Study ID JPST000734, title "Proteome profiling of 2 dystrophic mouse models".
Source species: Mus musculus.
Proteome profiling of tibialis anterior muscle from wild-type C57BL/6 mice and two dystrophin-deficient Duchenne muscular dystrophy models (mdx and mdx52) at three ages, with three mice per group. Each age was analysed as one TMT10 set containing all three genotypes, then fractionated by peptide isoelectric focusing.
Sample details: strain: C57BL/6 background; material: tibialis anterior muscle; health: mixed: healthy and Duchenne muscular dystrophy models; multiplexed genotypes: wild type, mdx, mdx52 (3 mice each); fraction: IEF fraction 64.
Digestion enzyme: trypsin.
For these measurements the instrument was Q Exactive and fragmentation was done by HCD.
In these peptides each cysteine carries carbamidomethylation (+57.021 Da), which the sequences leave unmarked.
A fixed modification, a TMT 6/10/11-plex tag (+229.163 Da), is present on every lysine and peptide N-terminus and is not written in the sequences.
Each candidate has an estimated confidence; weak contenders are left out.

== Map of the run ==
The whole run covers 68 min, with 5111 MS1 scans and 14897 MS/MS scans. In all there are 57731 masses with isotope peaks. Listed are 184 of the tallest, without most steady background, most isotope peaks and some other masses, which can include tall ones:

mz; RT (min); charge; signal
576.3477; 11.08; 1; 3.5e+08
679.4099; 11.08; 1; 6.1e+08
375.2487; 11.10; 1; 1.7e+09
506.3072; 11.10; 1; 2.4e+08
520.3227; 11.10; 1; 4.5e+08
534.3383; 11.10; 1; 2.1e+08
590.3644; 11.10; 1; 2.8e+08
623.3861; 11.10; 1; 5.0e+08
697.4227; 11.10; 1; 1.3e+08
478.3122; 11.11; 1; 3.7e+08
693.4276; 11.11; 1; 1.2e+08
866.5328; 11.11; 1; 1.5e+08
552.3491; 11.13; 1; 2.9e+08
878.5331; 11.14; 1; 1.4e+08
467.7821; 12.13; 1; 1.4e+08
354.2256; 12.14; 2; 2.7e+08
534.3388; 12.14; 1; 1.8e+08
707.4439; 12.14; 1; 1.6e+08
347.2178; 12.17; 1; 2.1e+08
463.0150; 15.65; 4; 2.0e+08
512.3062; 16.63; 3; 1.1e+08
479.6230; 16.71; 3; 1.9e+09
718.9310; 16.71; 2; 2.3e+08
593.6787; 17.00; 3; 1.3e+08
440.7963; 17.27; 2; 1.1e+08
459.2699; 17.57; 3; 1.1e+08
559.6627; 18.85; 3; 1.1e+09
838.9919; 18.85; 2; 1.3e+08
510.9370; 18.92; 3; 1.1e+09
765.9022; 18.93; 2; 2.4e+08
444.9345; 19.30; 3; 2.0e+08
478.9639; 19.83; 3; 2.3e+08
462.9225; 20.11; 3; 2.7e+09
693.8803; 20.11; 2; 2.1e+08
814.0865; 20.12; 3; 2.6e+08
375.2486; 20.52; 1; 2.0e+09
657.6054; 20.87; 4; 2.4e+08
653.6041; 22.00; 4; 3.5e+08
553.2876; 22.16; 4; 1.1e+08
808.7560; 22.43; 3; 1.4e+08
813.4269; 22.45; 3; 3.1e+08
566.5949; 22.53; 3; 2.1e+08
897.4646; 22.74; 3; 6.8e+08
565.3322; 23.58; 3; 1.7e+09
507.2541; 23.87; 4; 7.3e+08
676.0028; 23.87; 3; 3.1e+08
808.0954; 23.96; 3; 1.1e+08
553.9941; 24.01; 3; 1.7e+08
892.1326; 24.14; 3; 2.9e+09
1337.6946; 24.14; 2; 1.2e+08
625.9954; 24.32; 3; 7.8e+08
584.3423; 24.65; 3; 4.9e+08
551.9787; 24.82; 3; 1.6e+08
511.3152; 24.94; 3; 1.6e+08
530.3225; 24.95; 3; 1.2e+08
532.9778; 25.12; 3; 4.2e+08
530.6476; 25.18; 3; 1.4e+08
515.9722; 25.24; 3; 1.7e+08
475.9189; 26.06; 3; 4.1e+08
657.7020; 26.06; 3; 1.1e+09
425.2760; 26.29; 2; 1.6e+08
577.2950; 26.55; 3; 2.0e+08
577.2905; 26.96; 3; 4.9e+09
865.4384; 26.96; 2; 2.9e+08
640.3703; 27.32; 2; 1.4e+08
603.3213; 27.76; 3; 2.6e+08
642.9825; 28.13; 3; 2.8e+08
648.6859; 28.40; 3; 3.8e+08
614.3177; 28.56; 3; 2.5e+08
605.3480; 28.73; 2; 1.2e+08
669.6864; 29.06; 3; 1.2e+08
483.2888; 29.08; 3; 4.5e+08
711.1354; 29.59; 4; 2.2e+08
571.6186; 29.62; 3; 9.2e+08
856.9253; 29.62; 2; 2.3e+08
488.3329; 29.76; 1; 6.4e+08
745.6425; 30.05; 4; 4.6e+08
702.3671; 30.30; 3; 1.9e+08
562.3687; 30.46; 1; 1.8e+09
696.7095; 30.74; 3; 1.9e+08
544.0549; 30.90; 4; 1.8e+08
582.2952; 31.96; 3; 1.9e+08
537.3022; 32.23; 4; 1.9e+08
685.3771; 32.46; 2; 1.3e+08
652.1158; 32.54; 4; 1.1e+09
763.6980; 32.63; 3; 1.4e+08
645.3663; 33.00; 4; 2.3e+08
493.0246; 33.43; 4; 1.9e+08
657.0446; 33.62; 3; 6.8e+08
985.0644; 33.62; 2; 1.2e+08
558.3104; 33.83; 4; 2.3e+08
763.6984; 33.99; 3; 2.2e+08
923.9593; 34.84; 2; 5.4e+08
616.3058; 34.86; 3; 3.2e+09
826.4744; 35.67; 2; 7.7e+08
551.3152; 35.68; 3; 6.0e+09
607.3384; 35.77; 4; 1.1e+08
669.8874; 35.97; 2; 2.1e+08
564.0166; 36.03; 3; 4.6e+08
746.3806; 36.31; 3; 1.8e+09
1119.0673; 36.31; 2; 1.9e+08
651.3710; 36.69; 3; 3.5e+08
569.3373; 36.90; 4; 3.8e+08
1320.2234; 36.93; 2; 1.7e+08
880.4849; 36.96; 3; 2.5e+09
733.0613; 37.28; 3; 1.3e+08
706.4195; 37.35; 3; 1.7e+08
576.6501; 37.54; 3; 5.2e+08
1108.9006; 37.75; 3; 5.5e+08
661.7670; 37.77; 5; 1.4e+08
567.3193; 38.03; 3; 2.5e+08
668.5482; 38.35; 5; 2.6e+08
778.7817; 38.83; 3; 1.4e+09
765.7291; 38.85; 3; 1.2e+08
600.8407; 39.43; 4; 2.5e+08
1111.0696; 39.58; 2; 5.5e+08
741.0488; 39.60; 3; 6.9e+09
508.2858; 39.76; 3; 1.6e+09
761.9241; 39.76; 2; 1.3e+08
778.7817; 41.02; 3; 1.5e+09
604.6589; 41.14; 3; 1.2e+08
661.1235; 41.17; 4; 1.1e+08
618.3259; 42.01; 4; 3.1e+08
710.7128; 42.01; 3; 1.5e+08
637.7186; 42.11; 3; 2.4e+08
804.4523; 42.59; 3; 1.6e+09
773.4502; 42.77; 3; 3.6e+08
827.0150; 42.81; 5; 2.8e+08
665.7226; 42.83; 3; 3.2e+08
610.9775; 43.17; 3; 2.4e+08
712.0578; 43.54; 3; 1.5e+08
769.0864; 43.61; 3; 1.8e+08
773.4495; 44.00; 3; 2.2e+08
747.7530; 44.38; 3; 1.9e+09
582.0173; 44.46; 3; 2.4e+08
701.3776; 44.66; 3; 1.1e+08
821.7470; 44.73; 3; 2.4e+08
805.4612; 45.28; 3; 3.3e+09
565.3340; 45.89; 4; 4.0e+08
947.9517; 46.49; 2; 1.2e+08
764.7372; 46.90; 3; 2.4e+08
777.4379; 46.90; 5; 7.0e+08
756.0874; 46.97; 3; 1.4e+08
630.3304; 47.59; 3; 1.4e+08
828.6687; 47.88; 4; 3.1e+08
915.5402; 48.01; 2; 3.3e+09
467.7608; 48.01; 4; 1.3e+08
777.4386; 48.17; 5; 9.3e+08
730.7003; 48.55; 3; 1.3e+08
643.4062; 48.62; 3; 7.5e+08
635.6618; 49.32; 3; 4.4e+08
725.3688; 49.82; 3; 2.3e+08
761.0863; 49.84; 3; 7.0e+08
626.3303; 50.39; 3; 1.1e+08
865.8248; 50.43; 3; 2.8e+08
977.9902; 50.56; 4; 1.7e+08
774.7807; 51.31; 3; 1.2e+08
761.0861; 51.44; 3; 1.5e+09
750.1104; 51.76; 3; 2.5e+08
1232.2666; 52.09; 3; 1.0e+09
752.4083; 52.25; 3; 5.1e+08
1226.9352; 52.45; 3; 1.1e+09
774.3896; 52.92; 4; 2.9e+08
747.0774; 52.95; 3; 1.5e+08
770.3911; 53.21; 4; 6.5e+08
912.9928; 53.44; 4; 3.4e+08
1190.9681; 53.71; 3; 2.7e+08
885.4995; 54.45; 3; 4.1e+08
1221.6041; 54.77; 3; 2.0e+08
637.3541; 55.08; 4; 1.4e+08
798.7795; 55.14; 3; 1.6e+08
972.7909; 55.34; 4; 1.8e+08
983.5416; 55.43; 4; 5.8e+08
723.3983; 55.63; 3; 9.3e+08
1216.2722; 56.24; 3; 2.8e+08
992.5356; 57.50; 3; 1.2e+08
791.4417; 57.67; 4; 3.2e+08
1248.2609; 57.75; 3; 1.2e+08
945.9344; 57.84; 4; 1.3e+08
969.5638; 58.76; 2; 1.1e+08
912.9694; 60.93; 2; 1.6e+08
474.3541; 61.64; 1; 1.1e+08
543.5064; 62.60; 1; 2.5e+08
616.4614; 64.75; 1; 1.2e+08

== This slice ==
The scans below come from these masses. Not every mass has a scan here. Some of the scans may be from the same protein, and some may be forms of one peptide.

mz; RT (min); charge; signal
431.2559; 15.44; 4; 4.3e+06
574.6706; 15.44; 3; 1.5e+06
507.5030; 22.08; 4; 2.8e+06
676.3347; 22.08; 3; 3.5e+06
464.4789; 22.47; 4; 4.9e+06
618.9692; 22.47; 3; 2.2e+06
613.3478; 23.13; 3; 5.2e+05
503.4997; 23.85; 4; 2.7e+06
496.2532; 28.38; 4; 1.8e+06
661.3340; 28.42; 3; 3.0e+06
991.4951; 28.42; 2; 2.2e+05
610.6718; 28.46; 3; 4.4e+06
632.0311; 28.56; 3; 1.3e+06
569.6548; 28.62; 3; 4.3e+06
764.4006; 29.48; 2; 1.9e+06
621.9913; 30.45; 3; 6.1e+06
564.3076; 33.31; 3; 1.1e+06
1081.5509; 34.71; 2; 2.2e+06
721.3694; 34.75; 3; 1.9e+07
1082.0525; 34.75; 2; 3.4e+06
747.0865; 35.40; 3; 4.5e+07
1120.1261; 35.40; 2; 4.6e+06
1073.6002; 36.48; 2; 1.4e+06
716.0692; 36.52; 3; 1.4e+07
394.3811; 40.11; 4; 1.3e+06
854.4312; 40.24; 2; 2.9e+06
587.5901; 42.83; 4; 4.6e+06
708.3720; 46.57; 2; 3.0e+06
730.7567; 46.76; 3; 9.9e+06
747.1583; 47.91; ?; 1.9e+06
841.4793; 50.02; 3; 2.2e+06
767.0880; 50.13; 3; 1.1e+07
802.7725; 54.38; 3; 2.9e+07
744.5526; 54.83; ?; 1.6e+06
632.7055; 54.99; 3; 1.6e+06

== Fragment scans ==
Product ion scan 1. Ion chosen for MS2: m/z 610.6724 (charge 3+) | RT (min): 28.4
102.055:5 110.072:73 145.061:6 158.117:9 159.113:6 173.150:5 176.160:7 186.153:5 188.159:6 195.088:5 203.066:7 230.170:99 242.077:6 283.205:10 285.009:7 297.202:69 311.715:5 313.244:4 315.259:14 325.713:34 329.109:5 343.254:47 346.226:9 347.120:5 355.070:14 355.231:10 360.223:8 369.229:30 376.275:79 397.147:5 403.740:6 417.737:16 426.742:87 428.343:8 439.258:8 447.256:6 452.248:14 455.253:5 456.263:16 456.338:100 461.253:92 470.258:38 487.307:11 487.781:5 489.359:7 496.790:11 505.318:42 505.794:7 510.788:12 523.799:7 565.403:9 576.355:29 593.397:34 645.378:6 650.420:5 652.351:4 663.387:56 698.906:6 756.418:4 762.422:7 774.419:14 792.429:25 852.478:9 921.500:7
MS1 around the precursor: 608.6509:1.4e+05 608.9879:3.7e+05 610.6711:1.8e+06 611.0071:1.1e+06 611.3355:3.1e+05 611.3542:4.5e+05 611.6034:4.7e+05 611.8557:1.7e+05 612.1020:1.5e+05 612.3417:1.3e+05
Peptide call: IIHGSDSVESAEK, probability 99%
Ion assignments: 456.338 (b2); 230.170 (cleaved tag); 461.253 (b7-H2O++); 426.742 (b6++); 376.275 (y1); 110.072 (H immonium); 297.202 (b3++); 663.387 (y4); 343.254 (b1); 505.318 (y2); 470.258 (b7++); 593.397 (b3); 325.713 (b4++); 369.229 (b5++); 576.355 (y3); 792.429 (y5); 417.737 (b6-H2O++); 315.259 (a1); 774.419 (y5-H2O); 510.788 (b8-H2O++); 487.307 (y2-H2O); 565.403 (a3); 852.478 (b6); 428.343 (a2); 360.223 (b5-H2O++); 921.500 (b7-H2O); 203.066 (internal SD); 145.061 (internal GS); 645.378 (y4-H2O); 195.088 (internal HG); 347.120 (internal GSDS); 102.055 (E immonium); 650.420 (b4); 397.147 (internal HGSD)

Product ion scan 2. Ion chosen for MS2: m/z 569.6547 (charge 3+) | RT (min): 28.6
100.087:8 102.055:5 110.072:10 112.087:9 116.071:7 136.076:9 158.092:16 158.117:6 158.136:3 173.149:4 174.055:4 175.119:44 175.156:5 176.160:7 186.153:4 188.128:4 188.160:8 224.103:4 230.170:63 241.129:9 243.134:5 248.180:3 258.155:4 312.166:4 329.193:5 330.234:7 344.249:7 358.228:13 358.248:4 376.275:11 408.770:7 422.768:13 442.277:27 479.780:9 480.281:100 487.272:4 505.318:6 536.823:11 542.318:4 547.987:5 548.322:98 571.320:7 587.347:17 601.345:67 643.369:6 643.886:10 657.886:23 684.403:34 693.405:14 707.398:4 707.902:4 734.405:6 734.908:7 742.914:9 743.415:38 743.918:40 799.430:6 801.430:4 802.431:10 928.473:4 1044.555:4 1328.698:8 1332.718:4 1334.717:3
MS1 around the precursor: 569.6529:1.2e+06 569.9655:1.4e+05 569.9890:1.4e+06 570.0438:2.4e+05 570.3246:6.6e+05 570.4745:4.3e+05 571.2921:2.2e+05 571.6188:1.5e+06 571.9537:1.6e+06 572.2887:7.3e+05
Peptide call: QKEDLELAM(ox)R, probability 99%
Ion assignments: 480.281 (b4++); 548.322 (precursor-CH4SO+++); 601.345 (b6++); 230.170 (cleaved tag); 175.119 (y1); 684.403 (b8-H2O++); 442.277 (y4-CH4SO); 657.886 (b7++); 158.092 (y1-NH3); 693.405 (b8++); 422.768 (b3++); 358.228 (b1); 536.823 (b5++); 112.087 (R-NH3 immonium); 330.234 (a1); 571.320 (y5-CH4SO); 799.430 (y7-CH4SO); 102.055 (E immonium); 329.193 (y3-CH4SO); 258.155 (y2-CH4SO); 358.248 (b2++); 928.473 (y8-CH4SO)

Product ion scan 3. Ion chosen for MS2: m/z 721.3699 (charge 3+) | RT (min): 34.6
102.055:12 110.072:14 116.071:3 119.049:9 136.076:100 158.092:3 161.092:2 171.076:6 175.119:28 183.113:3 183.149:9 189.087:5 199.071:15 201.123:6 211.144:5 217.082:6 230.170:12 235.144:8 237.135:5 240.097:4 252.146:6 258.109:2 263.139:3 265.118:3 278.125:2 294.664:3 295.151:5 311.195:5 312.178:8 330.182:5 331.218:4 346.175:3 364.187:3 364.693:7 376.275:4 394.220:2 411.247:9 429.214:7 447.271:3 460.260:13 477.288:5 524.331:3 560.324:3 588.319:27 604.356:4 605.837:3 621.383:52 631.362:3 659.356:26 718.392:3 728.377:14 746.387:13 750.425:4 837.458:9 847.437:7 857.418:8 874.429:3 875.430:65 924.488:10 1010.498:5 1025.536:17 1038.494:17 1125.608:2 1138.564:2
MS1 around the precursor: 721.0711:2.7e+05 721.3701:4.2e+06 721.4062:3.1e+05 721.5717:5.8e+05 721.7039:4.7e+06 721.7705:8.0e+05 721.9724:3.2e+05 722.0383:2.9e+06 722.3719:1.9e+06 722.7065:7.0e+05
Peptide call: TEQASEYVTSSEPIVHR, probability 99%
Ion assignments: 136.076 (Y immonium); 875.430 (b6); 621.383 (y5); 175.119 (y1); 588.319 (b3); 659.356 (b4); 1025.536 (y9); 1038.494 (b7); 199.071 (internal SE-H2O); 728.377 (b5-H2O); 110.072 (H immonium); 460.260 (b2); 746.387 (b5); 230.170 (cleaved tag); 102.055 (E immonium); 924.488 (y8); 837.458 (y7); 183.149 (internal PI-CO); 411.247 (y3); 312.178 (y2); 857.418 (b6-H2O); 235.144 (internal YV-CO); 847.437 (a6); 217.082 (internal SE); 171.076 (internal TS-H2O); 201.123 (internal VT); 295.151 (y2-NH3); 311.195 (y5++); 189.087 (internal TS); 237.135 (internal VH); 1010.498 (a7); 211.144 (internal PI); 331.218 (b1); 750.425 (y6); 240.097 (internal EQ-H2O); 604.356 (y5-NH3); 560.324 (a3); 524.331 (y4); 263.139 (internal YV); 158.092 (y1-NH3); 631.362 (a4); 718.392 (a5); 447.271 (internal PIVH); 346.175 (internal YVT-H2O); 364.187 (internal YVT); 183.113 (internal VT-H2O); 394.220 (y3-NH3); 161.092 (internal TS-CO); 258.109 (internal EQ)

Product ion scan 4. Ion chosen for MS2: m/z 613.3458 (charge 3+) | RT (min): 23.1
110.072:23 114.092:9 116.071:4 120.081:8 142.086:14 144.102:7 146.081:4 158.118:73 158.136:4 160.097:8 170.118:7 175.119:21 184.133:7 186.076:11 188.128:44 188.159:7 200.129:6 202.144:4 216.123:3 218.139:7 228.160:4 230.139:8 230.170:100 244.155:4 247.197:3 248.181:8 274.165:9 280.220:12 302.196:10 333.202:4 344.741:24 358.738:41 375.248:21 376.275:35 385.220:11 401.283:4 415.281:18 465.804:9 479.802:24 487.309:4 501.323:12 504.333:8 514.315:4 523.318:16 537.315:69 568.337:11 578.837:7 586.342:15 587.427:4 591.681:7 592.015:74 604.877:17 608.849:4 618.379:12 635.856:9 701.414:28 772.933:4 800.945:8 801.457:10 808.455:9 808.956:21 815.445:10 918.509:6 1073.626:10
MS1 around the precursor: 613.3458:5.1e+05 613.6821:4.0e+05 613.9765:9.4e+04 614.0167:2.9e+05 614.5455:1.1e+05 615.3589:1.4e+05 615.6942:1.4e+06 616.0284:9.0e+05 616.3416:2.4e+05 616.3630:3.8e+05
Peptide call: KELEDM(ox)NQK, probability 99%
Ion assignments: 230.170 (cleaved tag); 592.015 (precursor-CH4SO+++); 537.315 (b5++); 358.738 (b2++); 376.275 (y1); 701.414 (y4-CH4SO); 479.802 (b4++); 415.281 (b3++); 618.379 (y3); 1073.626 (b5); 504.333 (y2); 587.427 (b1); 244.155 (y2-NH3++); 487.309 (y2-NH3)

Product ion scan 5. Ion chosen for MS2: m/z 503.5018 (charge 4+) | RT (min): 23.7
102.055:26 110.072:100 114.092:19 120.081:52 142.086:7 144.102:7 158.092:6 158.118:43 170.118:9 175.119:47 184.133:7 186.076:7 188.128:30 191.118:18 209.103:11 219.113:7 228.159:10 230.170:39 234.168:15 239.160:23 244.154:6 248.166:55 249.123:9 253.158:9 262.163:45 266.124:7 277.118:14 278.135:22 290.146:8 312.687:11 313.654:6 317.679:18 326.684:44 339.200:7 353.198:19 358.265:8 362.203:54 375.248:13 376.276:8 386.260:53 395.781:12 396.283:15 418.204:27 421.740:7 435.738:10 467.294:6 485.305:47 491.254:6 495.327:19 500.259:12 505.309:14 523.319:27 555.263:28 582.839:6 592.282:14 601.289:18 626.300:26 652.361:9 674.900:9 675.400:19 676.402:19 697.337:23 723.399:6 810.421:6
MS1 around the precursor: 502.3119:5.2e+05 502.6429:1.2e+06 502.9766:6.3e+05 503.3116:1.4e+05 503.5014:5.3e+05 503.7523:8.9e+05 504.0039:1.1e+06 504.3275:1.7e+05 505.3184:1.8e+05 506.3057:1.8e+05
Peptide call: RHEAFESDLAAHQDR, probability 90%
Ion assignments: 110.072 (H immonium); 120.081 (F immonium); 175.119 (y1); 230.170 (cleaved tag); 555.263 (y4); 418.204 (y3); 626.300 (y5); 102.055 (E immonium); 697.337 (y6); 278.135 (y4++); 601.289 (b8++); 191.118 (internal AF-CO); 592.282 (b8-H2O++); 277.118 (internal FE); 500.259 (b6++); 209.103 (internal AH); 435.738 (b5++); 249.123 (internal FE-CO); 290.146 (y2); 219.113 (internal AF); 266.124 (internal HQ); 313.654 (y5++); 491.254 (b6-H2O++); 158.092 (y1-NH3); 810.421 (y7)

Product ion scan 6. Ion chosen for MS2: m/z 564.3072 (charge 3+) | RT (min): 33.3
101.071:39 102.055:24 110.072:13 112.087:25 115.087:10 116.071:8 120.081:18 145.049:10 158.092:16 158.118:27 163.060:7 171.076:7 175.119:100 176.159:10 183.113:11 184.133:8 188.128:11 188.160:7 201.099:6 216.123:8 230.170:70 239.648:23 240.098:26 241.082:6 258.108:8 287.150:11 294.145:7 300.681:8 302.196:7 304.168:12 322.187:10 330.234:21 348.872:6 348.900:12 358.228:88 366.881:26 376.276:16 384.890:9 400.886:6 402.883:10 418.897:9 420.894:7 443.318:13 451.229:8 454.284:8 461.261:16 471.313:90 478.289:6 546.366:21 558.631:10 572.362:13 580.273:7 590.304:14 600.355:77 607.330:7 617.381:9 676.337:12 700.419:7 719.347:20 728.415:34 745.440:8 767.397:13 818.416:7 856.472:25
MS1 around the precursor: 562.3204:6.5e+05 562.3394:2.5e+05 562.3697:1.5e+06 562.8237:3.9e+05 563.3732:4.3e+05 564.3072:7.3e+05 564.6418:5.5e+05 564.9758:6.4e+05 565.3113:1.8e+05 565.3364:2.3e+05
Peptide call: QLEQQVEEFRR, probability 99%
Ion assignments: 175.119 (y1); 471.313 (b2); 358.228 (b1); 600.355 (b3); 230.170 (cleaved tag); 101.071 (Q immonium); 728.415 (b4); 240.098 (internal EQ-H2O); 856.472 (b5); 112.087 (R-NH3 immonium); 102.055 (E immonium); 239.648 (y3++); 330.234 (a1); 719.347 (y5-NH3); 120.081 (F immonium); 461.261 (y3-NH3); 158.092 (y1-NH3); 590.304 (y4-NH3); 443.318 (a2); 572.362 (a3); 304.168 (y4++); 558.631 (precursor-NH3+++); 258.108 (internal EQ); 454.284 (b2-NH3); 818.416 (y6-NH3); 700.419 (a4); 607.330 (y4); 478.289 (y3)

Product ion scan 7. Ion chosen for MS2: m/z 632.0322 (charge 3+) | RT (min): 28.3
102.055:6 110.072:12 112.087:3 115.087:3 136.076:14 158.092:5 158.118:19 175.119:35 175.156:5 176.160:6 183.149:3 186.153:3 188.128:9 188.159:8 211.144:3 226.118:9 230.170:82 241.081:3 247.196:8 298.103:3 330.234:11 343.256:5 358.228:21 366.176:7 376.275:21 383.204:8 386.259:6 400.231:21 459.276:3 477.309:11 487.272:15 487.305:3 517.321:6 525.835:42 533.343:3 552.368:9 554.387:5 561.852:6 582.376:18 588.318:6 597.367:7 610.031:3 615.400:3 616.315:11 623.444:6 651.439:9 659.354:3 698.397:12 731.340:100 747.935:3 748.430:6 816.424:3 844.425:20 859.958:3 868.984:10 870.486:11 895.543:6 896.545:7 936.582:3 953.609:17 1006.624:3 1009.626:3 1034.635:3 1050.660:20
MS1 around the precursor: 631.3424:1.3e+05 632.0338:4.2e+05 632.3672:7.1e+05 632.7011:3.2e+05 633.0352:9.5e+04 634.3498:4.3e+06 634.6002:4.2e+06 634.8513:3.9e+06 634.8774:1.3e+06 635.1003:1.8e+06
Peptide call: QEEDIPPKVPQR, probability 99%
Ion assignments: 731.340 (b4); 230.170 (cleaved tag); 525.835 (y7++); 175.119 (y1); 400.231 (y3); 358.228 (b1); 844.425 (b5); 1050.660 (y7); 582.376 (y8++); 953.609 (y6); 487.272 (b2); 698.397 (b8++); 330.234 (a1); 616.315 (b3); 477.309 (y6++); 552.368 (internal PPK); 651.439 (internal PPKV); 226.118 (internal PQ); 383.204 (y3-NH3); 588.318 (a3); 517.321 (y7-NH3++); 102.055 (E immonium); 554.387 (internal PKV); 158.092 (y1-NH3); 459.276 (a2); 183.149 (internal IP-CO); 112.087 (R-NH3 immonium); 211.144 (internal IP); 747.935 (b9++); 936.582 (y6-NH3)

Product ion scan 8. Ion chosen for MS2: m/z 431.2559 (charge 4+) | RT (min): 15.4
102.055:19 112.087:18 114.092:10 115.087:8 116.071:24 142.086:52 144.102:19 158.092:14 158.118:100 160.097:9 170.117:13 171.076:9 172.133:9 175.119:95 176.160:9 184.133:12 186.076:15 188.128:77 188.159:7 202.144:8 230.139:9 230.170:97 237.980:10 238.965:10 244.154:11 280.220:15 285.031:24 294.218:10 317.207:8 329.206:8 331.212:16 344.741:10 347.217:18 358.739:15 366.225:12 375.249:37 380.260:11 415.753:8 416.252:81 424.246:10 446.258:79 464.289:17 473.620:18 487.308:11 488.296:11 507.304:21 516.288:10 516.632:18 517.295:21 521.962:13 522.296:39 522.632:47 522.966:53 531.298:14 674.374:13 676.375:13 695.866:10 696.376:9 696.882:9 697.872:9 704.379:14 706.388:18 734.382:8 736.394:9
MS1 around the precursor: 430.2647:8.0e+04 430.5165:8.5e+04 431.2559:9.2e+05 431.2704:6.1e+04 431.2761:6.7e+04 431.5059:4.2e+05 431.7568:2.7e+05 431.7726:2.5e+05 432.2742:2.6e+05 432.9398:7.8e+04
Peptide call: KEDTEKER, probability 98%
Ion assignments: 230.170 (cleaved tag); 175.119 (y1); 416.252 (b3++); 446.258 (y5++); 522.296 (b5-H2O++); 102.055 (E immonium); 112.087 (R-NH3 immonium); 473.620 (b6+++); 516.632 (b7+++); 331.212 (y3++); 358.739 (b2++); 158.092 (y1-NH3); 531.298 (b5++); 294.218 (b1++)

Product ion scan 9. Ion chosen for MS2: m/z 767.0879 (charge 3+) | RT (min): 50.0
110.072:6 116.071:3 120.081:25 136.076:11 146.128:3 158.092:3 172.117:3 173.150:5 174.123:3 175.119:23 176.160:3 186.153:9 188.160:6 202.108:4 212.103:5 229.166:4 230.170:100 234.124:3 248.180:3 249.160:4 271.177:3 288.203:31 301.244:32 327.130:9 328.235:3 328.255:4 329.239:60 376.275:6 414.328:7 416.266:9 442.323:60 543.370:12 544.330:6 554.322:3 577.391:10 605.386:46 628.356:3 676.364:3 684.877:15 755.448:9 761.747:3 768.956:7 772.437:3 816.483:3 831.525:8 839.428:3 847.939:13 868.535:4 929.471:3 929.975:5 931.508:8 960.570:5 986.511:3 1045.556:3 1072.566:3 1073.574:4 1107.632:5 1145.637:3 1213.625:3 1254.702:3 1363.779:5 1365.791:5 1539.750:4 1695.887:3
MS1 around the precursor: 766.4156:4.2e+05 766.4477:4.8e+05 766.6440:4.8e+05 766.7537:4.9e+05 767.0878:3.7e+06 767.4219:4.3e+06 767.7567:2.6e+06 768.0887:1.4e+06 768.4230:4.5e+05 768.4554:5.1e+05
Peptide call: VLYPNDNFFEGKELR, probability 99%
Ion assignments: 230.170 (cleaved tag); 329.239 (b1); 442.323 (b2); 605.386 (b3); 301.244 (a1); 288.203 (y2); 120.081 (F immonium); 175.119 (y1); 684.877 (y9++); 847.939 (y12++); 136.076 (Y immonium); 577.391 (a3); 327.130 (internal PND); 416.266 (y5++); 931.508 (b6); 831.525 (y5); 414.328 (a2); 544.330 (internal EGK); 212.103 (internal PN); 960.570 (y6); 929.975 (y13++ 13C); 1107.632 (y7); 816.483 (b5); 158.092 (y1-NH3); 1045.556 (b7); 839.428 (y12-NH3++); 929.471 (y13++); 554.322 (y7++); 676.364 (y9-NH3++); 271.177 (y2-NH3); 1254.702 (y8)

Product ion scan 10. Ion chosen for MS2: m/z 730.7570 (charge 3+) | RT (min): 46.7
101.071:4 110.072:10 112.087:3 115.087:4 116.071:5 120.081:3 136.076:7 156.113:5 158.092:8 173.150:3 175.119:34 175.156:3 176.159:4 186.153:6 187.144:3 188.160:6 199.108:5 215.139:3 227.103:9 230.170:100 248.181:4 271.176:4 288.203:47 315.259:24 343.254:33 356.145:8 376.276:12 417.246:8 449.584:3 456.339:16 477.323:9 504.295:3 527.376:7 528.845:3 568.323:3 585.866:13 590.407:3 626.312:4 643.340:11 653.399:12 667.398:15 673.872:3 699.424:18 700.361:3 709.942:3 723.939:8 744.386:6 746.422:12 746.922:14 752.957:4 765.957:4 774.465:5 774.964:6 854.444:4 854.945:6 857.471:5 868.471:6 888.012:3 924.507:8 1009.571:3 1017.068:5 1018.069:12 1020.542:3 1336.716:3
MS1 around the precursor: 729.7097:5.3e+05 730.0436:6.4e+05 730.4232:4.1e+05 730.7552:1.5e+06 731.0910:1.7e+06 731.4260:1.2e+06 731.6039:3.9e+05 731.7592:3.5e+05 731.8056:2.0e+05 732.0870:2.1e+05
Peptide call: ILAGDKNYITPEELR, probability 99%
Ion assignments: 230.170 (cleaved tag); 288.203 (y2); 175.119 (y1); 343.254 (b1); 315.259 (a1); 699.424 (b5); 456.339 (b2); 667.398 (b8++); 746.922 (y10++ 13C); 585.866 (b7++); 746.422 (y10++); 643.340 (y5); 227.103 (internal PE); 356.145 (internal PEE); 723.939 (b9++); 924.507 (y14++); 417.246 (y3); 158.092 (y1-NH3); 136.076 (Y immonium); 527.376 (b3); 774.964 (b10++ 13C); 744.386 (y6); 774.465 (b10++); 857.471 (y7); 199.108 (internal TP); 271.176 (y2-NH3); 765.957 (b10-NH3++); 626.312 (y5-NH3); 1020.542 (y8); 528.845 (b6++); 187.144 (internal IT-CO); 215.139 (internal IT); 112.087 (R-NH3 immonium)

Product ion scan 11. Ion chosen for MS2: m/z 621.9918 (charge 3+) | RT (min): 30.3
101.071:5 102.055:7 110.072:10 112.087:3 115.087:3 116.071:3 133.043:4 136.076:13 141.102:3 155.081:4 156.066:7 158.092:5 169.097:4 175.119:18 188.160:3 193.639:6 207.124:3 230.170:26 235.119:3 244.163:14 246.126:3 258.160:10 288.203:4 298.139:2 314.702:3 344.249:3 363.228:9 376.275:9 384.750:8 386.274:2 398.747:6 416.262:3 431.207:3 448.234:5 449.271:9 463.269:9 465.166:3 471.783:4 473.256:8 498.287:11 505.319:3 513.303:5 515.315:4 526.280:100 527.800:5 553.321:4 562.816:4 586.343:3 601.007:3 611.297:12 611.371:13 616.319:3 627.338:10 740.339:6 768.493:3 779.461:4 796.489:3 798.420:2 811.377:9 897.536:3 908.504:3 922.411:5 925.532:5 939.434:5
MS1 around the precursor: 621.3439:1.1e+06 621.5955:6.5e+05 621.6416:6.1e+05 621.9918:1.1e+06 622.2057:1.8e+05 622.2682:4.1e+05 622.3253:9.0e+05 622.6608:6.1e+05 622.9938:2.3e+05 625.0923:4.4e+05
Peptide call: RELPAEQAEYCIR, probability 99%
Ion assignments: 230.170 (cleaved tag); 175.119 (y1); 611.371 (b3-NH3); 136.076 (Y immonium); 611.297 (y4); 498.287 (b2-NH3); 258.160 (b2++); 627.338 (b9++); 463.269 (b6++); 811.377 (y6); 363.228 (b4++); 102.055 (E immonium); 398.747 (b5++); 740.339 (y5); 193.639 (b1++); 925.532 (b6); 448.234 (y3); 939.434 (y7); 101.071 (Q immonium); 158.092 (y1-NH3); 922.411 (y7-NH3); 562.816 (b8++); 288.203 (y2); 133.043 (C(cam) immonium); 779.461 (b5-NH3); 169.097 (internal PA); 515.315 (b2); 616.319 (precursor-NH3+++); 314.702 (b3++); 796.489 (b5); 897.536 (a6); 431.207 (y3-NH3); 112.087 (R-NH3 immonium); 768.493 (a5); 908.504 (b6-NH3); 141.102 (internal PA-CO); 386.274 (b1); 298.139 (internal PAE)

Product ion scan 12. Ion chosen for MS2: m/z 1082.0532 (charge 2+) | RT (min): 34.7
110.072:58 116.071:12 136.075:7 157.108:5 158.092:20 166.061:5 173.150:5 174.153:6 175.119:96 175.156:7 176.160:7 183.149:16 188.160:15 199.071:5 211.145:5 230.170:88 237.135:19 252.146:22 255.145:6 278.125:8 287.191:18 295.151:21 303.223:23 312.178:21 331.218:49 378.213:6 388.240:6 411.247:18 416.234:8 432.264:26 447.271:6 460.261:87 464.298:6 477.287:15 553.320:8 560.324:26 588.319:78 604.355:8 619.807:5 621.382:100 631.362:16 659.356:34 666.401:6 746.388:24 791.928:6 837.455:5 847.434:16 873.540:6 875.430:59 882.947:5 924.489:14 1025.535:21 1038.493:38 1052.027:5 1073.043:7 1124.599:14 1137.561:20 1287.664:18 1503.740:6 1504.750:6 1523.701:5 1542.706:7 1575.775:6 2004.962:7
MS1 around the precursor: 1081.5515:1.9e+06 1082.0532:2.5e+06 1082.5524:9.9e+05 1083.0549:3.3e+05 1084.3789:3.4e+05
Peptide call: TEQASEYVTSSEPIVHR at M+1, probability 99%
Ion assignments: 621.382 (y5); 175.119 (y1); 230.170 (cleaved tag); 460.261 (b2); 588.319 (b3); 875.430 (b6); 110.072 (H immonium); 331.218 (b1); 1038.493 (b7); 659.356 (b4); 560.324 (a3); 432.264 (a2); 746.388 (b5); 303.223 (a1); 295.151 (y2-NH3); 1025.535 (y9); 312.178 (y2); 158.092 (y1-NH3); 1137.561 (b8); 237.135 (internal VH); 1287.664 (y11); 411.247 (y3); 631.362 (a4); 183.149 (internal PI-CO); 847.434 (a6); 1124.599 (y10); 924.489 (y8); 604.355 (y5-NH3); 136.075 (Y immonium); 1073.043 (precursor-NH3++); 1504.750 (y13 13C); 1503.740 (y13); 447.271 (internal PIVH); 157.108 (y1-H2O); 211.145 (internal PI); 1523.701 (b12-H2O); 837.455 (y7)

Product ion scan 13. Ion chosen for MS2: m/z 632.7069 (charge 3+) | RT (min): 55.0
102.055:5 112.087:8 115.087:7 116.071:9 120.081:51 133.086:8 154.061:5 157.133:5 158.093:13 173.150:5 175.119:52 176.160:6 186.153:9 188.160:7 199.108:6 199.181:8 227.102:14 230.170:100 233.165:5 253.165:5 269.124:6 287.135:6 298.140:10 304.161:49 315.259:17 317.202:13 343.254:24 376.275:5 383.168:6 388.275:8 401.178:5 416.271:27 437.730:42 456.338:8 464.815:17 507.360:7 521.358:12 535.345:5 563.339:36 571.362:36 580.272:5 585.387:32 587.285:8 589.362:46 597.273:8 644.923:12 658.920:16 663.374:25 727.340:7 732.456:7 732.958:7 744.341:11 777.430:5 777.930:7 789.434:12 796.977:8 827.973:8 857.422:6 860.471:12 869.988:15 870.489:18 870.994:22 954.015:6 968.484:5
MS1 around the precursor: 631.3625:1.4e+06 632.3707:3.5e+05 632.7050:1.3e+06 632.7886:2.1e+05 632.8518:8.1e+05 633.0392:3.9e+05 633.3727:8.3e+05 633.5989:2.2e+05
Peptide call: ILDKLQFFEER, probability 99%
Ion assignments: 230.170 (cleaved tag); 175.119 (y1); 120.081 (F immonium); 304.161 (y2); 571.362 (b3); 585.387 (b6++); 663.374 (y8++); 343.254 (b1); 464.815 (b4++); 315.259 (a1); 658.920 (b7++); 158.093 (y1-NH3); 521.358 (b5++); 796.977 (b9++); 112.087 (R-NH3 immonium); 456.338 (b2); 732.958 (b8++ 13C); 727.340 (y5); 732.456 (b8++); 777.930 (y10++ 13C); 287.135 (y2-NH3); 580.272 (y4); 777.430 (y10++); 968.484 (y7); 102.055 (E immonium)

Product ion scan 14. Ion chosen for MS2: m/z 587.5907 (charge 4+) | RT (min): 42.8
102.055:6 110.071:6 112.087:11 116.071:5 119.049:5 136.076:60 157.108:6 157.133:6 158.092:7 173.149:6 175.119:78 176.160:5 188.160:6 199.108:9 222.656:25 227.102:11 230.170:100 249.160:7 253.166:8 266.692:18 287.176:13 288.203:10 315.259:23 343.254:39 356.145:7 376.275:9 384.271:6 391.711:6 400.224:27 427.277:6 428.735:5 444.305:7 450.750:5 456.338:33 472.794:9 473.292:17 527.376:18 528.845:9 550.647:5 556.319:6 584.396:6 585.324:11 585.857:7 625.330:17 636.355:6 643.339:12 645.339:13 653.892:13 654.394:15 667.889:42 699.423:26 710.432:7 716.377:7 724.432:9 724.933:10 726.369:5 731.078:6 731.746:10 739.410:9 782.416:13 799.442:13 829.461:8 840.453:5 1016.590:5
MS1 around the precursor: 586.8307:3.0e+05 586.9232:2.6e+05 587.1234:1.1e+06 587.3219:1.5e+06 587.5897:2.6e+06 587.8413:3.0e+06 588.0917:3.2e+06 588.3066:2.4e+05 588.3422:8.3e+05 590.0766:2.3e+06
Compared with scan 10, this peptide measures about 157.08 Da heavier. Recurring here: that scan's b1, b2, b3, b5, b6++ and y1.
Peptide call: ILAGDKN(deam)YITPEELRR, probability 80%
Ion assignments: 230.170 (cleaved tag); 175.119 (y1); 136.076 (Y immonium); 667.889 (b8++); 343.254 (b1); 456.338 (b2); 400.224 (y6++); 699.423 (b5); 222.656 (y3++); 315.259 (a1); 527.376 (b3); 473.292 (internal DK); 625.330 (internal PEELR); 799.442 (y6); 287.176 (y4++); 645.339 (internal GDKN(deam)); 782.416 (y6-NH3); 112.087 (R-NH3 immonium); 227.102 (internal PE); 724.933 (b9++ 13C); 528.845 (b6++); 199.108 (internal TP); 724.432 (b9++); 356.145 (internal PEE); 158.092 (y1-NH3); 444.305 (y3); 584.396 (b4); 556.319 (y4-NH3); 636.355 (internal KN(deam)Y); 102.055 (E immonium); 391.711 (y6-NH3++); 157.108 (y1-H2O); 427.277 (y3-NH3); 450.750 (y7++)

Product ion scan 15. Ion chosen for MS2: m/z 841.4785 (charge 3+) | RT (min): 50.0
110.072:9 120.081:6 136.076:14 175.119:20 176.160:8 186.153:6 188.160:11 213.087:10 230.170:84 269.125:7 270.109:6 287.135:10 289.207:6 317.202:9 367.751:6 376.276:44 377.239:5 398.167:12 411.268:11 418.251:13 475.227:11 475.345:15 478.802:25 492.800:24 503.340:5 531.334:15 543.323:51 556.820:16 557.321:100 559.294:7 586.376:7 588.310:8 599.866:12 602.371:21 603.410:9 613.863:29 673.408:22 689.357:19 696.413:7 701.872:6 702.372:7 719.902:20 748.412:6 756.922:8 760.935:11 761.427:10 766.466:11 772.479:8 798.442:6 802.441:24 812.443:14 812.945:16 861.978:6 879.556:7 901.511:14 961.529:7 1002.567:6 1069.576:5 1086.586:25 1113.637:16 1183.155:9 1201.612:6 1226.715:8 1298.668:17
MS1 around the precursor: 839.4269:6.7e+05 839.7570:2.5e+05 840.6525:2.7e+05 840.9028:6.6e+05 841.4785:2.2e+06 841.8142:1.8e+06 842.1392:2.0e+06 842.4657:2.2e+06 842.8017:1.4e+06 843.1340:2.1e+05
Peptide call: STLAAVTEERDQLLYQVK, probability 99%
Ion assignments: 230.170 (cleaved tag); 376.276 (y1); 673.408 (b5); 602.371 (b4); 475.345 (y2); 531.334 (b3); 136.076 (Y immonium); 418.251 (b2); 760.935 (y10++); 766.466 (y4); 317.202 (b1); 772.479 (b6); 696.413 (y9++); 586.376 (y3-NH3); 879.556 (y5); 702.372 (b11++ 13C); 701.872 (b11++); 1002.567 (b8); 289.207 (a1); 503.340 (a3)

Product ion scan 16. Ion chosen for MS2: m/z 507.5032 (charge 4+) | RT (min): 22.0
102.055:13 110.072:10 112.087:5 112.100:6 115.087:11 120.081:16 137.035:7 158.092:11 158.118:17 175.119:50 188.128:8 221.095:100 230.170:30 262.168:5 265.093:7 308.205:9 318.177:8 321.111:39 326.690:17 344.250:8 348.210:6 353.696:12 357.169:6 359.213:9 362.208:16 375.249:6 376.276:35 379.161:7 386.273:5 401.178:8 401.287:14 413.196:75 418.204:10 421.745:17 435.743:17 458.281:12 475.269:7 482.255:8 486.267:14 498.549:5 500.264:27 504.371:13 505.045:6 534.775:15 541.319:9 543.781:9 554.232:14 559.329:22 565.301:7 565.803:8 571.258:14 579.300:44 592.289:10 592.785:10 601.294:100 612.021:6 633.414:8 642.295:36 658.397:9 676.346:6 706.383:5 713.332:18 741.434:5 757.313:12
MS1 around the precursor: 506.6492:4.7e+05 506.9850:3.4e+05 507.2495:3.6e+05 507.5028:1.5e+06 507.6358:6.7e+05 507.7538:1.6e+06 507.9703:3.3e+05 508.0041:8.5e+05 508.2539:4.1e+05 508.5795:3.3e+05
Against scan 5, this peptide measures about 16.01 Da heavier. Shared peaks include that scan's b5++, b6++, b8++, y1 and y3. Moved by the same mass: scan 5's y4 to 571.258, y5 to 642.295, y6 to 713.332.
Peptide call: RHEAFESDLAAH(ox)QDR, probability 90%
Ion assignments: 601.294 (b8++); 175.119 (y1); 642.295 (y5); 230.170 (cleaved tag); 500.264 (b6++); 713.332 (y6); 326.690 (b3++); 435.743 (b5++); 362.208 (b4++); 120.081 (F immonium); 534.775 (b7-H2O++); 554.232 (y4-NH3); 571.258 (y4); 102.055 (E immonium); 353.696 (b4-NH3++); 158.092 (y1-NH3); 110.072 (H immonium); 592.785 (b8-NH3++); 418.204 (y3); 592.289 (b8-H2O++); 543.781 (b7++); 318.177 (b3-NH3++); 401.178 (y3-NH3); 357.169 (y6++); 262.168 (b2++); 386.273 (b1); 706.383 (b4-NH3); 112.087 (R-NH3 immonium)

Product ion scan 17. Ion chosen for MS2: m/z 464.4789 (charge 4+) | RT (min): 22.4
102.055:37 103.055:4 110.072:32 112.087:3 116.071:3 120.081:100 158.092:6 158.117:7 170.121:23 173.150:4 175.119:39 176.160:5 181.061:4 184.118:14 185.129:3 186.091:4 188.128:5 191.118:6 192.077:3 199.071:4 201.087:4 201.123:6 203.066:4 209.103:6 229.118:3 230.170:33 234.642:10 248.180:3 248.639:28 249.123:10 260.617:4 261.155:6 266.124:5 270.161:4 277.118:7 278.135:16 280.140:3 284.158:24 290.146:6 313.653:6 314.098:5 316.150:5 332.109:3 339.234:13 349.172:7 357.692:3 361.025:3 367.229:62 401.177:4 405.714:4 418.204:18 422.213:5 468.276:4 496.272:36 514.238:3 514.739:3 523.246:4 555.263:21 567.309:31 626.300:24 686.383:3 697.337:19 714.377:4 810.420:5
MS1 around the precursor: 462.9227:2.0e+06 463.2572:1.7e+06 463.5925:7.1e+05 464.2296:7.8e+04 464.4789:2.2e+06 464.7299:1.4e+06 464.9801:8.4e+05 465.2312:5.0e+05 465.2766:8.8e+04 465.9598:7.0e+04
Relative to scan 5, this peptide measures about 156.09 Da lighter. Shared peaks include scan 5's y2, y3, y4, y4++, y5, y5++, y6 and y7. Moved by the same mass, divided by the ion's charge: scan 5's b5++ to 357.692 (b4++ here), b6++ to 422.213 (b5++ here), b8++ to 523.246 (b7++ here).
Peptide call: HEAFESDLAAHQDR, probability 99%
Ion assignments: 120.081 (F immonium); 367.229 (b1); 175.119 (y1); 102.055 (E immonium); 496.272 (b2); 230.170 (cleaved tag); 110.072 (H immonium); 567.309 (b3); 248.639 (b2++); 284.158 (b3++); 626.300 (y5); 555.263 (y4); 697.337 (y6); 418.204 (y3); 278.135 (y4++); 184.118 (b1++); 339.234 (a1); 249.123 (internal FE-CO); 277.118 (internal FE); 349.172 (y6++); 201.123 (internal DL-CO); 290.146 (y2); 313.653 (y5++); 209.103 (internal AH); 158.092 (y1-NH3); 266.124 (internal HQ); 422.213 (b5++); 316.150 (internal SDL); 810.420 (y7); 314.098 (internal ESD-H2O); 714.377 (b4); 468.276 (a2); 523.246 (b7++); 401.177 (y3-NH3); 201.087 (internal EA); 203.066 (internal SD); 405.714 (y7++); 514.739 (b7-H2O++ 13C); 229.118 (internal DL); 112.087 (R-NH3 immonium); 514.238 (b7-H2O++); 185.129 (internal LA); 332.109 (internal ESD); 357.692 (b4++); 280.140 (internal AAH); 686.383 (a4)

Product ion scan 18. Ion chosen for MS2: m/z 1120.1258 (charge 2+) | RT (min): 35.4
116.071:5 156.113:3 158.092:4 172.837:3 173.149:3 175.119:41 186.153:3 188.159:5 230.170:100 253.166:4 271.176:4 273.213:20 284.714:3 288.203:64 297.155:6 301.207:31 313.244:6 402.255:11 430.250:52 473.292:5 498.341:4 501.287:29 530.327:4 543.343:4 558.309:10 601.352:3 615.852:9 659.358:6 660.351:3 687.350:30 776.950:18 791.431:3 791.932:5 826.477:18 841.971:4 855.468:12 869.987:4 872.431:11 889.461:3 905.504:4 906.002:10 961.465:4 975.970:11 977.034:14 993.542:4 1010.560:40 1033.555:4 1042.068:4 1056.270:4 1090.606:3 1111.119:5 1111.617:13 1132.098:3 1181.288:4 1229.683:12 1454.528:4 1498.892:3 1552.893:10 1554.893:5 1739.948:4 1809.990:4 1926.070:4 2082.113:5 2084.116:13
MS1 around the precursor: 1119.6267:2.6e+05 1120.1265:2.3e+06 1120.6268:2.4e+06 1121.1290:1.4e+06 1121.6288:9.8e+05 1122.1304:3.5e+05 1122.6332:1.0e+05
Peptide call: AEAGEGQKPSPAQLELR, probability 99%
Ion assignments: 230.170 (cleaved tag); 288.203 (y2); 430.250 (b2); 175.119 (y1); 1010.560 (y9); 301.207 (b1); 687.350 (b5); 501.287 (b3); 273.213 (a1); 776.950 (y12++); 826.477 (y7); 1111.617 (precursor-NH3++); 855.468 (b13++); 1229.683 (b8); 402.255 (a2); 872.431 (b7); 558.309 (b4); 1552.893 (y12); 659.358 (a5); 297.155 (internal PAQ); 791.932 (b12++ 13C); 473.292 (a3); 1111.119 (precursor-H2O++); 158.092 (y1-NH3); 530.327 (y4); 271.176 (y2-NH3); 905.504 (y15++); 993.542 (y9-NH3); 1809.990 (y15); 869.987 (y14++); 543.343 (internal GQK); 791.431 (b12++)

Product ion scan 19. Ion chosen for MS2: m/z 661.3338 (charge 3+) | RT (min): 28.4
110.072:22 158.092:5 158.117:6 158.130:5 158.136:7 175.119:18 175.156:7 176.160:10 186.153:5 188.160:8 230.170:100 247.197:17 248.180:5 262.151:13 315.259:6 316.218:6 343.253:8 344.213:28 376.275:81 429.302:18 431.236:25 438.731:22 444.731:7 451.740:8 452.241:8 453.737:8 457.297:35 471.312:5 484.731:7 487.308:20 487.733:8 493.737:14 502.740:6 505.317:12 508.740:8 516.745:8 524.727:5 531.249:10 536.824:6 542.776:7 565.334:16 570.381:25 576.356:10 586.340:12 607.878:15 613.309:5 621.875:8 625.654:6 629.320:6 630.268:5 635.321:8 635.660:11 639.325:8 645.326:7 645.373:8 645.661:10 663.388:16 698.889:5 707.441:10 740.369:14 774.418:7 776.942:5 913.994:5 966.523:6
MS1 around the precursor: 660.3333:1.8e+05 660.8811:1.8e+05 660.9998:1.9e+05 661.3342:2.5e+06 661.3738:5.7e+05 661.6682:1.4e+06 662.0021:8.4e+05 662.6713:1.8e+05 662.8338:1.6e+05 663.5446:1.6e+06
Compared with scan 1, the neutral mass is about 151.98 Da heavier. Shared peaks include scan 1's y1, y2, y3 and y4.
Peptide call: NIIHGSDSVESAEK with a calcium ion in place of two protons (+37.947 Da) (unlocalised), probability 90%
Ion assignments: 230.170 (cleaved tag); 376.275 (y1); 457.297 (b2); 344.213 (b1); 570.381 (b3); 110.072 (H immonium); 487.308 (y2-H2O); 429.302 (a2); 663.388 (y4); 505.317 (y2); 576.356 (y3); 707.441 (b4); 645.373 (y4-H2O); 508.740 (y7++); 966.523 (b7); 316.218 (a1)

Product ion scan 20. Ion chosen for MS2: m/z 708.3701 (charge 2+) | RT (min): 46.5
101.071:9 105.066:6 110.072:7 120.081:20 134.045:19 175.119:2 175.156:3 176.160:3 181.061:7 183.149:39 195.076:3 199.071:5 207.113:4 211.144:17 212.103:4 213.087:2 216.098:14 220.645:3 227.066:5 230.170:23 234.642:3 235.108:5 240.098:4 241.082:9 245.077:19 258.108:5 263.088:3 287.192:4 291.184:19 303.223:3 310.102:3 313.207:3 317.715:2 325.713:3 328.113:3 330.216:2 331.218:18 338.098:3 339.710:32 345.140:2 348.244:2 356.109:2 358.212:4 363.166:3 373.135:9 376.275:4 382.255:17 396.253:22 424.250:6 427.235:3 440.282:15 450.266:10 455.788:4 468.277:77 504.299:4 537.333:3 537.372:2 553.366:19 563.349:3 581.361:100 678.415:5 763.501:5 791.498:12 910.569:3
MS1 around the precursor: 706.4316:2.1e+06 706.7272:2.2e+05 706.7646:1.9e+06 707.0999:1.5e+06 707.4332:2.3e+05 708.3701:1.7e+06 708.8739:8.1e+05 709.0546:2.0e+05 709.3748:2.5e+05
Peptide call: THLPIFSQED, probability 99%
Ion assignments: 581.361 (b3); 468.277 (b2); 183.149 (internal LP-CO); 230.170 (cleaved tag); 396.253 (b5++); 120.081 (F immonium); 553.366 (a3); 134.045 (y1); 245.077 (y2-H2O); 331.218 (b1); 211.144 (internal LP); 440.282 (a2); 216.098 (internal SQ); 791.498 (b5); 450.266 (b2-H2O); 101.071 (Q immonium); 373.135 (y3-H2O); 110.072 (H immonium); 235.108 (internal FS); 763.501 (a5); 678.415 (b4); 258.108 (internal QE); 240.098 (internal QE-H2O); 358.212 (internal PIF); 207.113 (internal FS-CO); 504.299 (b7-H2O++); 303.223 (a1); 263.088 (y2); 563.349 (b3-H2O); 363.166 (internal FSQ); 345.140 (internal SQE)

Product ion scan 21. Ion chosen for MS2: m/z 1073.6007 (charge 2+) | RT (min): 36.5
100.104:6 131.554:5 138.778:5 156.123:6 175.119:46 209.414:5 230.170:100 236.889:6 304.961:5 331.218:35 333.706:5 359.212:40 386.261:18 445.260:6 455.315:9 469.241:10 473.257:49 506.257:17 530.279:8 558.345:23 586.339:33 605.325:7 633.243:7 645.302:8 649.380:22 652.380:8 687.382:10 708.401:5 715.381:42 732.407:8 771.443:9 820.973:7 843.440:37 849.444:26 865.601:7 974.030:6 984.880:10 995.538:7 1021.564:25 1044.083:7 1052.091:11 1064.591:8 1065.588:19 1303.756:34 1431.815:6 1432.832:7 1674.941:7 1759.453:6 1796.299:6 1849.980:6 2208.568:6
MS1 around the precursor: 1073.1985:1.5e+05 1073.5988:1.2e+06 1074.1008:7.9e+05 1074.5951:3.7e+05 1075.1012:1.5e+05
Peptide call: ENLEQPKPFVTTER, probability 99%
Ion assignments: 230.170 (cleaved tag); 473.257 (b2); 175.119 (y1); 715.381 (b4); 359.212 (b1); 843.440 (b5); 331.218 (a1); 1303.756 (y9); 586.339 (b3); 849.444 (y7); 558.345 (a3); 649.380 (b7++); 506.257 (y4); 687.382 (a4); 771.443 (b9++); 455.315 (internal PK); 652.380 (y9++); 1064.591 (precursor-H2O++); 820.973 (b10++); 605.325 (y5); 1431.815 (y10); 445.260 (a2)

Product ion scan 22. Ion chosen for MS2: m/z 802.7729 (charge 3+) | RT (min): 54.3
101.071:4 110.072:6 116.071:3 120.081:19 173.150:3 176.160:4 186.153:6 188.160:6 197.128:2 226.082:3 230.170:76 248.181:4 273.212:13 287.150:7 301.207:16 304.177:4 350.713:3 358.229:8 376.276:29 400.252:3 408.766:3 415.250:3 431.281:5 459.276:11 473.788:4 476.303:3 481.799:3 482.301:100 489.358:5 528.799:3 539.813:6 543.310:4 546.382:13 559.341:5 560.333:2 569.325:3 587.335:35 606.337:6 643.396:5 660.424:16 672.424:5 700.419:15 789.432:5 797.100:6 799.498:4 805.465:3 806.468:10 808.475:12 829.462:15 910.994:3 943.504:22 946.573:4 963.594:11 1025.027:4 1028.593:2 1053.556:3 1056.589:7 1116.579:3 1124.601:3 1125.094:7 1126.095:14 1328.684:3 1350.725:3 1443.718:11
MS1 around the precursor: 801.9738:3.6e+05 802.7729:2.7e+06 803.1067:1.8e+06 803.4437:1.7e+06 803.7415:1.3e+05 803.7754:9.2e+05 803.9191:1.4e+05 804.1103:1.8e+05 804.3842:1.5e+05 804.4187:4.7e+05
Peptide call: AGTQIENIEE(me)DFRNGLK, probability 50% or AGTQIENIE(me)EDFRNGLK, probability 40%
Localization is not certain.
Ion assignments (first sequence): 482.301 (y6++); 230.170 (cleaved tag); 587.335 (b4); 376.276 (y1); 943.504 (b7); 120.081 (F immonium); 660.424 (y4); 301.207 (b1); 829.462 (b6); 700.419 (b5); 273.212 (a1); 546.382 (y3); 1443.718 (b11); 459.276 (b3); 963.594 (y6); 358.229 (b2); 1056.589 (b8); 797.100 (precursor-NH3+++); 539.813 (y7++); 789.432 (y11++); 489.358 (y2); 559.341 (a4); 672.424 (a5); 643.396 (y4-NH3); 431.281 (a3); 101.071 (Q immonium); 304.177 (internal FR); 473.788 (y6-NH3++); 946.573 (y6-NH3); 799.498 (y5-NH3); 569.325 (b4-H2O); 1350.725 (y9); 400.252 (y5-NH3++); 1328.684 (b10); 1053.556 (y16++); 408.766 (y5++); 1028.593 (a8)

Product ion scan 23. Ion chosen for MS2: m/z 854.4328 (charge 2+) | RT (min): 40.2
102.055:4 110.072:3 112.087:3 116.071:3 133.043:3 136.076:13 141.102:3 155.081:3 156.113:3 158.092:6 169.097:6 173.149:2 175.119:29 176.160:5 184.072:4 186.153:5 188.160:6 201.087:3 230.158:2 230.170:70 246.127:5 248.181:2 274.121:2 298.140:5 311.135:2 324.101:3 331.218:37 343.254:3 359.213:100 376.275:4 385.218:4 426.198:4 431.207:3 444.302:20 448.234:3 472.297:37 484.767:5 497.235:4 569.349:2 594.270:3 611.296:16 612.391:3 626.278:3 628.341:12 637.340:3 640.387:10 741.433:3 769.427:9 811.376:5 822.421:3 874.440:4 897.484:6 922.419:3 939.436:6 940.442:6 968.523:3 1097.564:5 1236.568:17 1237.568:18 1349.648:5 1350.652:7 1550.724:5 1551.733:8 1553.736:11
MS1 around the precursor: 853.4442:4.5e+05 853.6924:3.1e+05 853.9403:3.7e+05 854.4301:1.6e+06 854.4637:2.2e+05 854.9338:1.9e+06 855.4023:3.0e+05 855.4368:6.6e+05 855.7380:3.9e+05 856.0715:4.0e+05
Relative to scan 11, this peptide measures about 156.10 Da lighter. The peaks in common include scan 11's y1, y3, y4, y6 and y7. Moved by the same mass: that scan's b2 to 359.213 (b1 here), b5 to 640.387 (b4 here), b6 to 769.427 (b5 here).
Peptide call: ELPAEQAEYCIR, probability 99%
Ion assignments: 359.213 (b1); 230.170 (cleaved tag); 331.218 (a1); 472.297 (b2); 175.119 (y1); 444.302 (a2); 1237.568 (y10 13C); 1236.568 (y10); 611.296 (y4); 136.076 (Y immonium); 640.387 (b4); 769.427 (b5); 1350.652 (y11 13C); 158.092 (y1-NH3); 940.442 (y7 13C); 939.436 (y7); 169.097 (internal PA); 897.484 (b6); 1097.564 (b8); 298.140 (internal PAE); 246.127 (internal CI-CO); 1349.648 (y11); 811.376 (y6); 426.198 (internal PAEQ); 102.055 (E immonium); 497.235 (internal PAEQA); 594.270 (y4-NH3); 968.523 (b7); 626.278 (internal PAEQAE); 431.207 (y3-NH3); 324.101 (internal YC); 112.087 (R-NH3 immonium); 201.087 (internal AE); 612.391 (a4); 133.043 (C(cam) immonium); 448.234 (y3); 141.102 (internal PA-CO); 741.433 (a5); 569.349 (b3); 274.121 (internal CI)

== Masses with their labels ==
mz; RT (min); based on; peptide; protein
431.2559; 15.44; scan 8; KEDTEKER; Tnni2 (or a close relative)
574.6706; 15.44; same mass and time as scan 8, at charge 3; KEDTEKER; Tnni2 (or a close relative)
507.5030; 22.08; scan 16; RHEAFESDLAAH(ox)QDR; Actn3
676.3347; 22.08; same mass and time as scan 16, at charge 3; RHEAFESDLAAH(ox)QDR; Actn3
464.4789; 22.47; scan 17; HEAFESDLAAHQDR; Actn3 (or a close relative)
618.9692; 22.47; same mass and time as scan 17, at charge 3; HEAFESDLAAHQDR; Actn3 (or a close relative)
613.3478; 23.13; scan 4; KELEDM(ox)NQK; Tnni2
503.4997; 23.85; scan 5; RHEAFESDLAAHQDR; Actn3
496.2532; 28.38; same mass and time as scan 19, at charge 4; NIIHGSDSVESAEK with a calcium ion in place of two protons (+37.947 Da); the site is not settled; Nme2
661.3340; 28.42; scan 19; NIIHGSDSVESAEK and a calcium ion in place of two protons (+37.947 Da), position not fixed by the fragments; Nme2
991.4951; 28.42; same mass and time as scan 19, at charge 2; NIIHGSDSVESAEK, carrying a calcium ion in place of two protons (+37.947 Da) at an undetermined site; Nme2
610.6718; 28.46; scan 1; IIHGSDSVESAEK; Nme2
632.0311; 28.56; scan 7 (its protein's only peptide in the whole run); QEEDIPPKVPQR; Tnik (rests on one peptide)
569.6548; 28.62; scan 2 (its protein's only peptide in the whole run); QKEDLELAM(ox)R; Stk10 (rests on one peptide)
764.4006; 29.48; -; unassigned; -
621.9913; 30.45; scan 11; RELPAEQAEYCIR; Actn3
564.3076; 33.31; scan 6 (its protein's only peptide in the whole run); QLEQQVEEFRR; Apoa4 (rests on one peptide)
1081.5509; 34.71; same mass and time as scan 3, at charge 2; TEQASEYVTSSEPIVHR; Cmya5
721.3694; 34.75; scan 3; TEQASEYVTSSEPIVHR; Cmya5
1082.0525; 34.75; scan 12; TEQASEYVTSSEPIVHR at M+1; Cmya5
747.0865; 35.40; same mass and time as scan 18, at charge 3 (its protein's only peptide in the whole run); AEAGEGQKPSPAQLELR; Pdxk (rests on one peptide)
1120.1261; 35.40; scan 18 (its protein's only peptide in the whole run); AEAGEGQKPSPAQLELR; Pdxk (rests on one peptide)
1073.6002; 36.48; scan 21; ENLEQPKPFVTTER; Cmya5
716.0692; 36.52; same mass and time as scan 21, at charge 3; ENLEQPKPFVTTER; Cmya5
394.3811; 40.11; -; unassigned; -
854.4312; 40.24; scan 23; ELPAEQAEYCIR; Actn3
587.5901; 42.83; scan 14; ILAGDKN(deam)YITPEELRR (uncertain); Actn3, if the peptide is right
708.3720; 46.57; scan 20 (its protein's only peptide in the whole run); THLPIFSQED; Enpp1 (rests on one peptide)
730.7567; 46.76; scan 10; ILAGDKNYITPEELR; Actn3
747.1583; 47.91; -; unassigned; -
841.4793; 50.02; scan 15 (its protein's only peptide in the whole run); STLAAVTEERDQLLYQVK; Golgb1 (rests on one peptide)
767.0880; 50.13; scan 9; VLYPNDNFFEGKELR; Pygm (or a close relative)
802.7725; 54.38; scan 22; AGTQIENIEE(me)DFRNGLK (site uncertain); Actn3 (or a close relative)
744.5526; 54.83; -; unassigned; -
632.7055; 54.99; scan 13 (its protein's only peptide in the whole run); ILDKLQFFEER; Speg (rests on one peptide)

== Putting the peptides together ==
- Scans 1 and 19: 2 peptides of Nucleoside diphosphate kinase B (Nme2, Q01768). These scans cover residues 115-128 of its 152 residues.
- Scans 3, 12 and 21: 2 peptides of Cardiomyopathy-associated protein 5 (Cmya5, Q70KF4). These scans cover residues 466-482 and 1800-1813 of its 3739 residues.
- Scans 4 and 8: 2 peptides of Troponin I, fast skeletal muscle (Tnni2, P13412). These scans cover residues 91-99 and 146-153 of its 182 residues. 1 of the peptides could also come from a close relative.
- Scans 5, 10, 11, 16, 17, 22 and 23: 6 peptides of Alpha-actinin-3 (Actn3, O88990). These scans cover residues 61-77, 449-463 and 843-870 of its 900 residues. 2 of the peptides could also come from a close relative. Scan 14 may belong here too.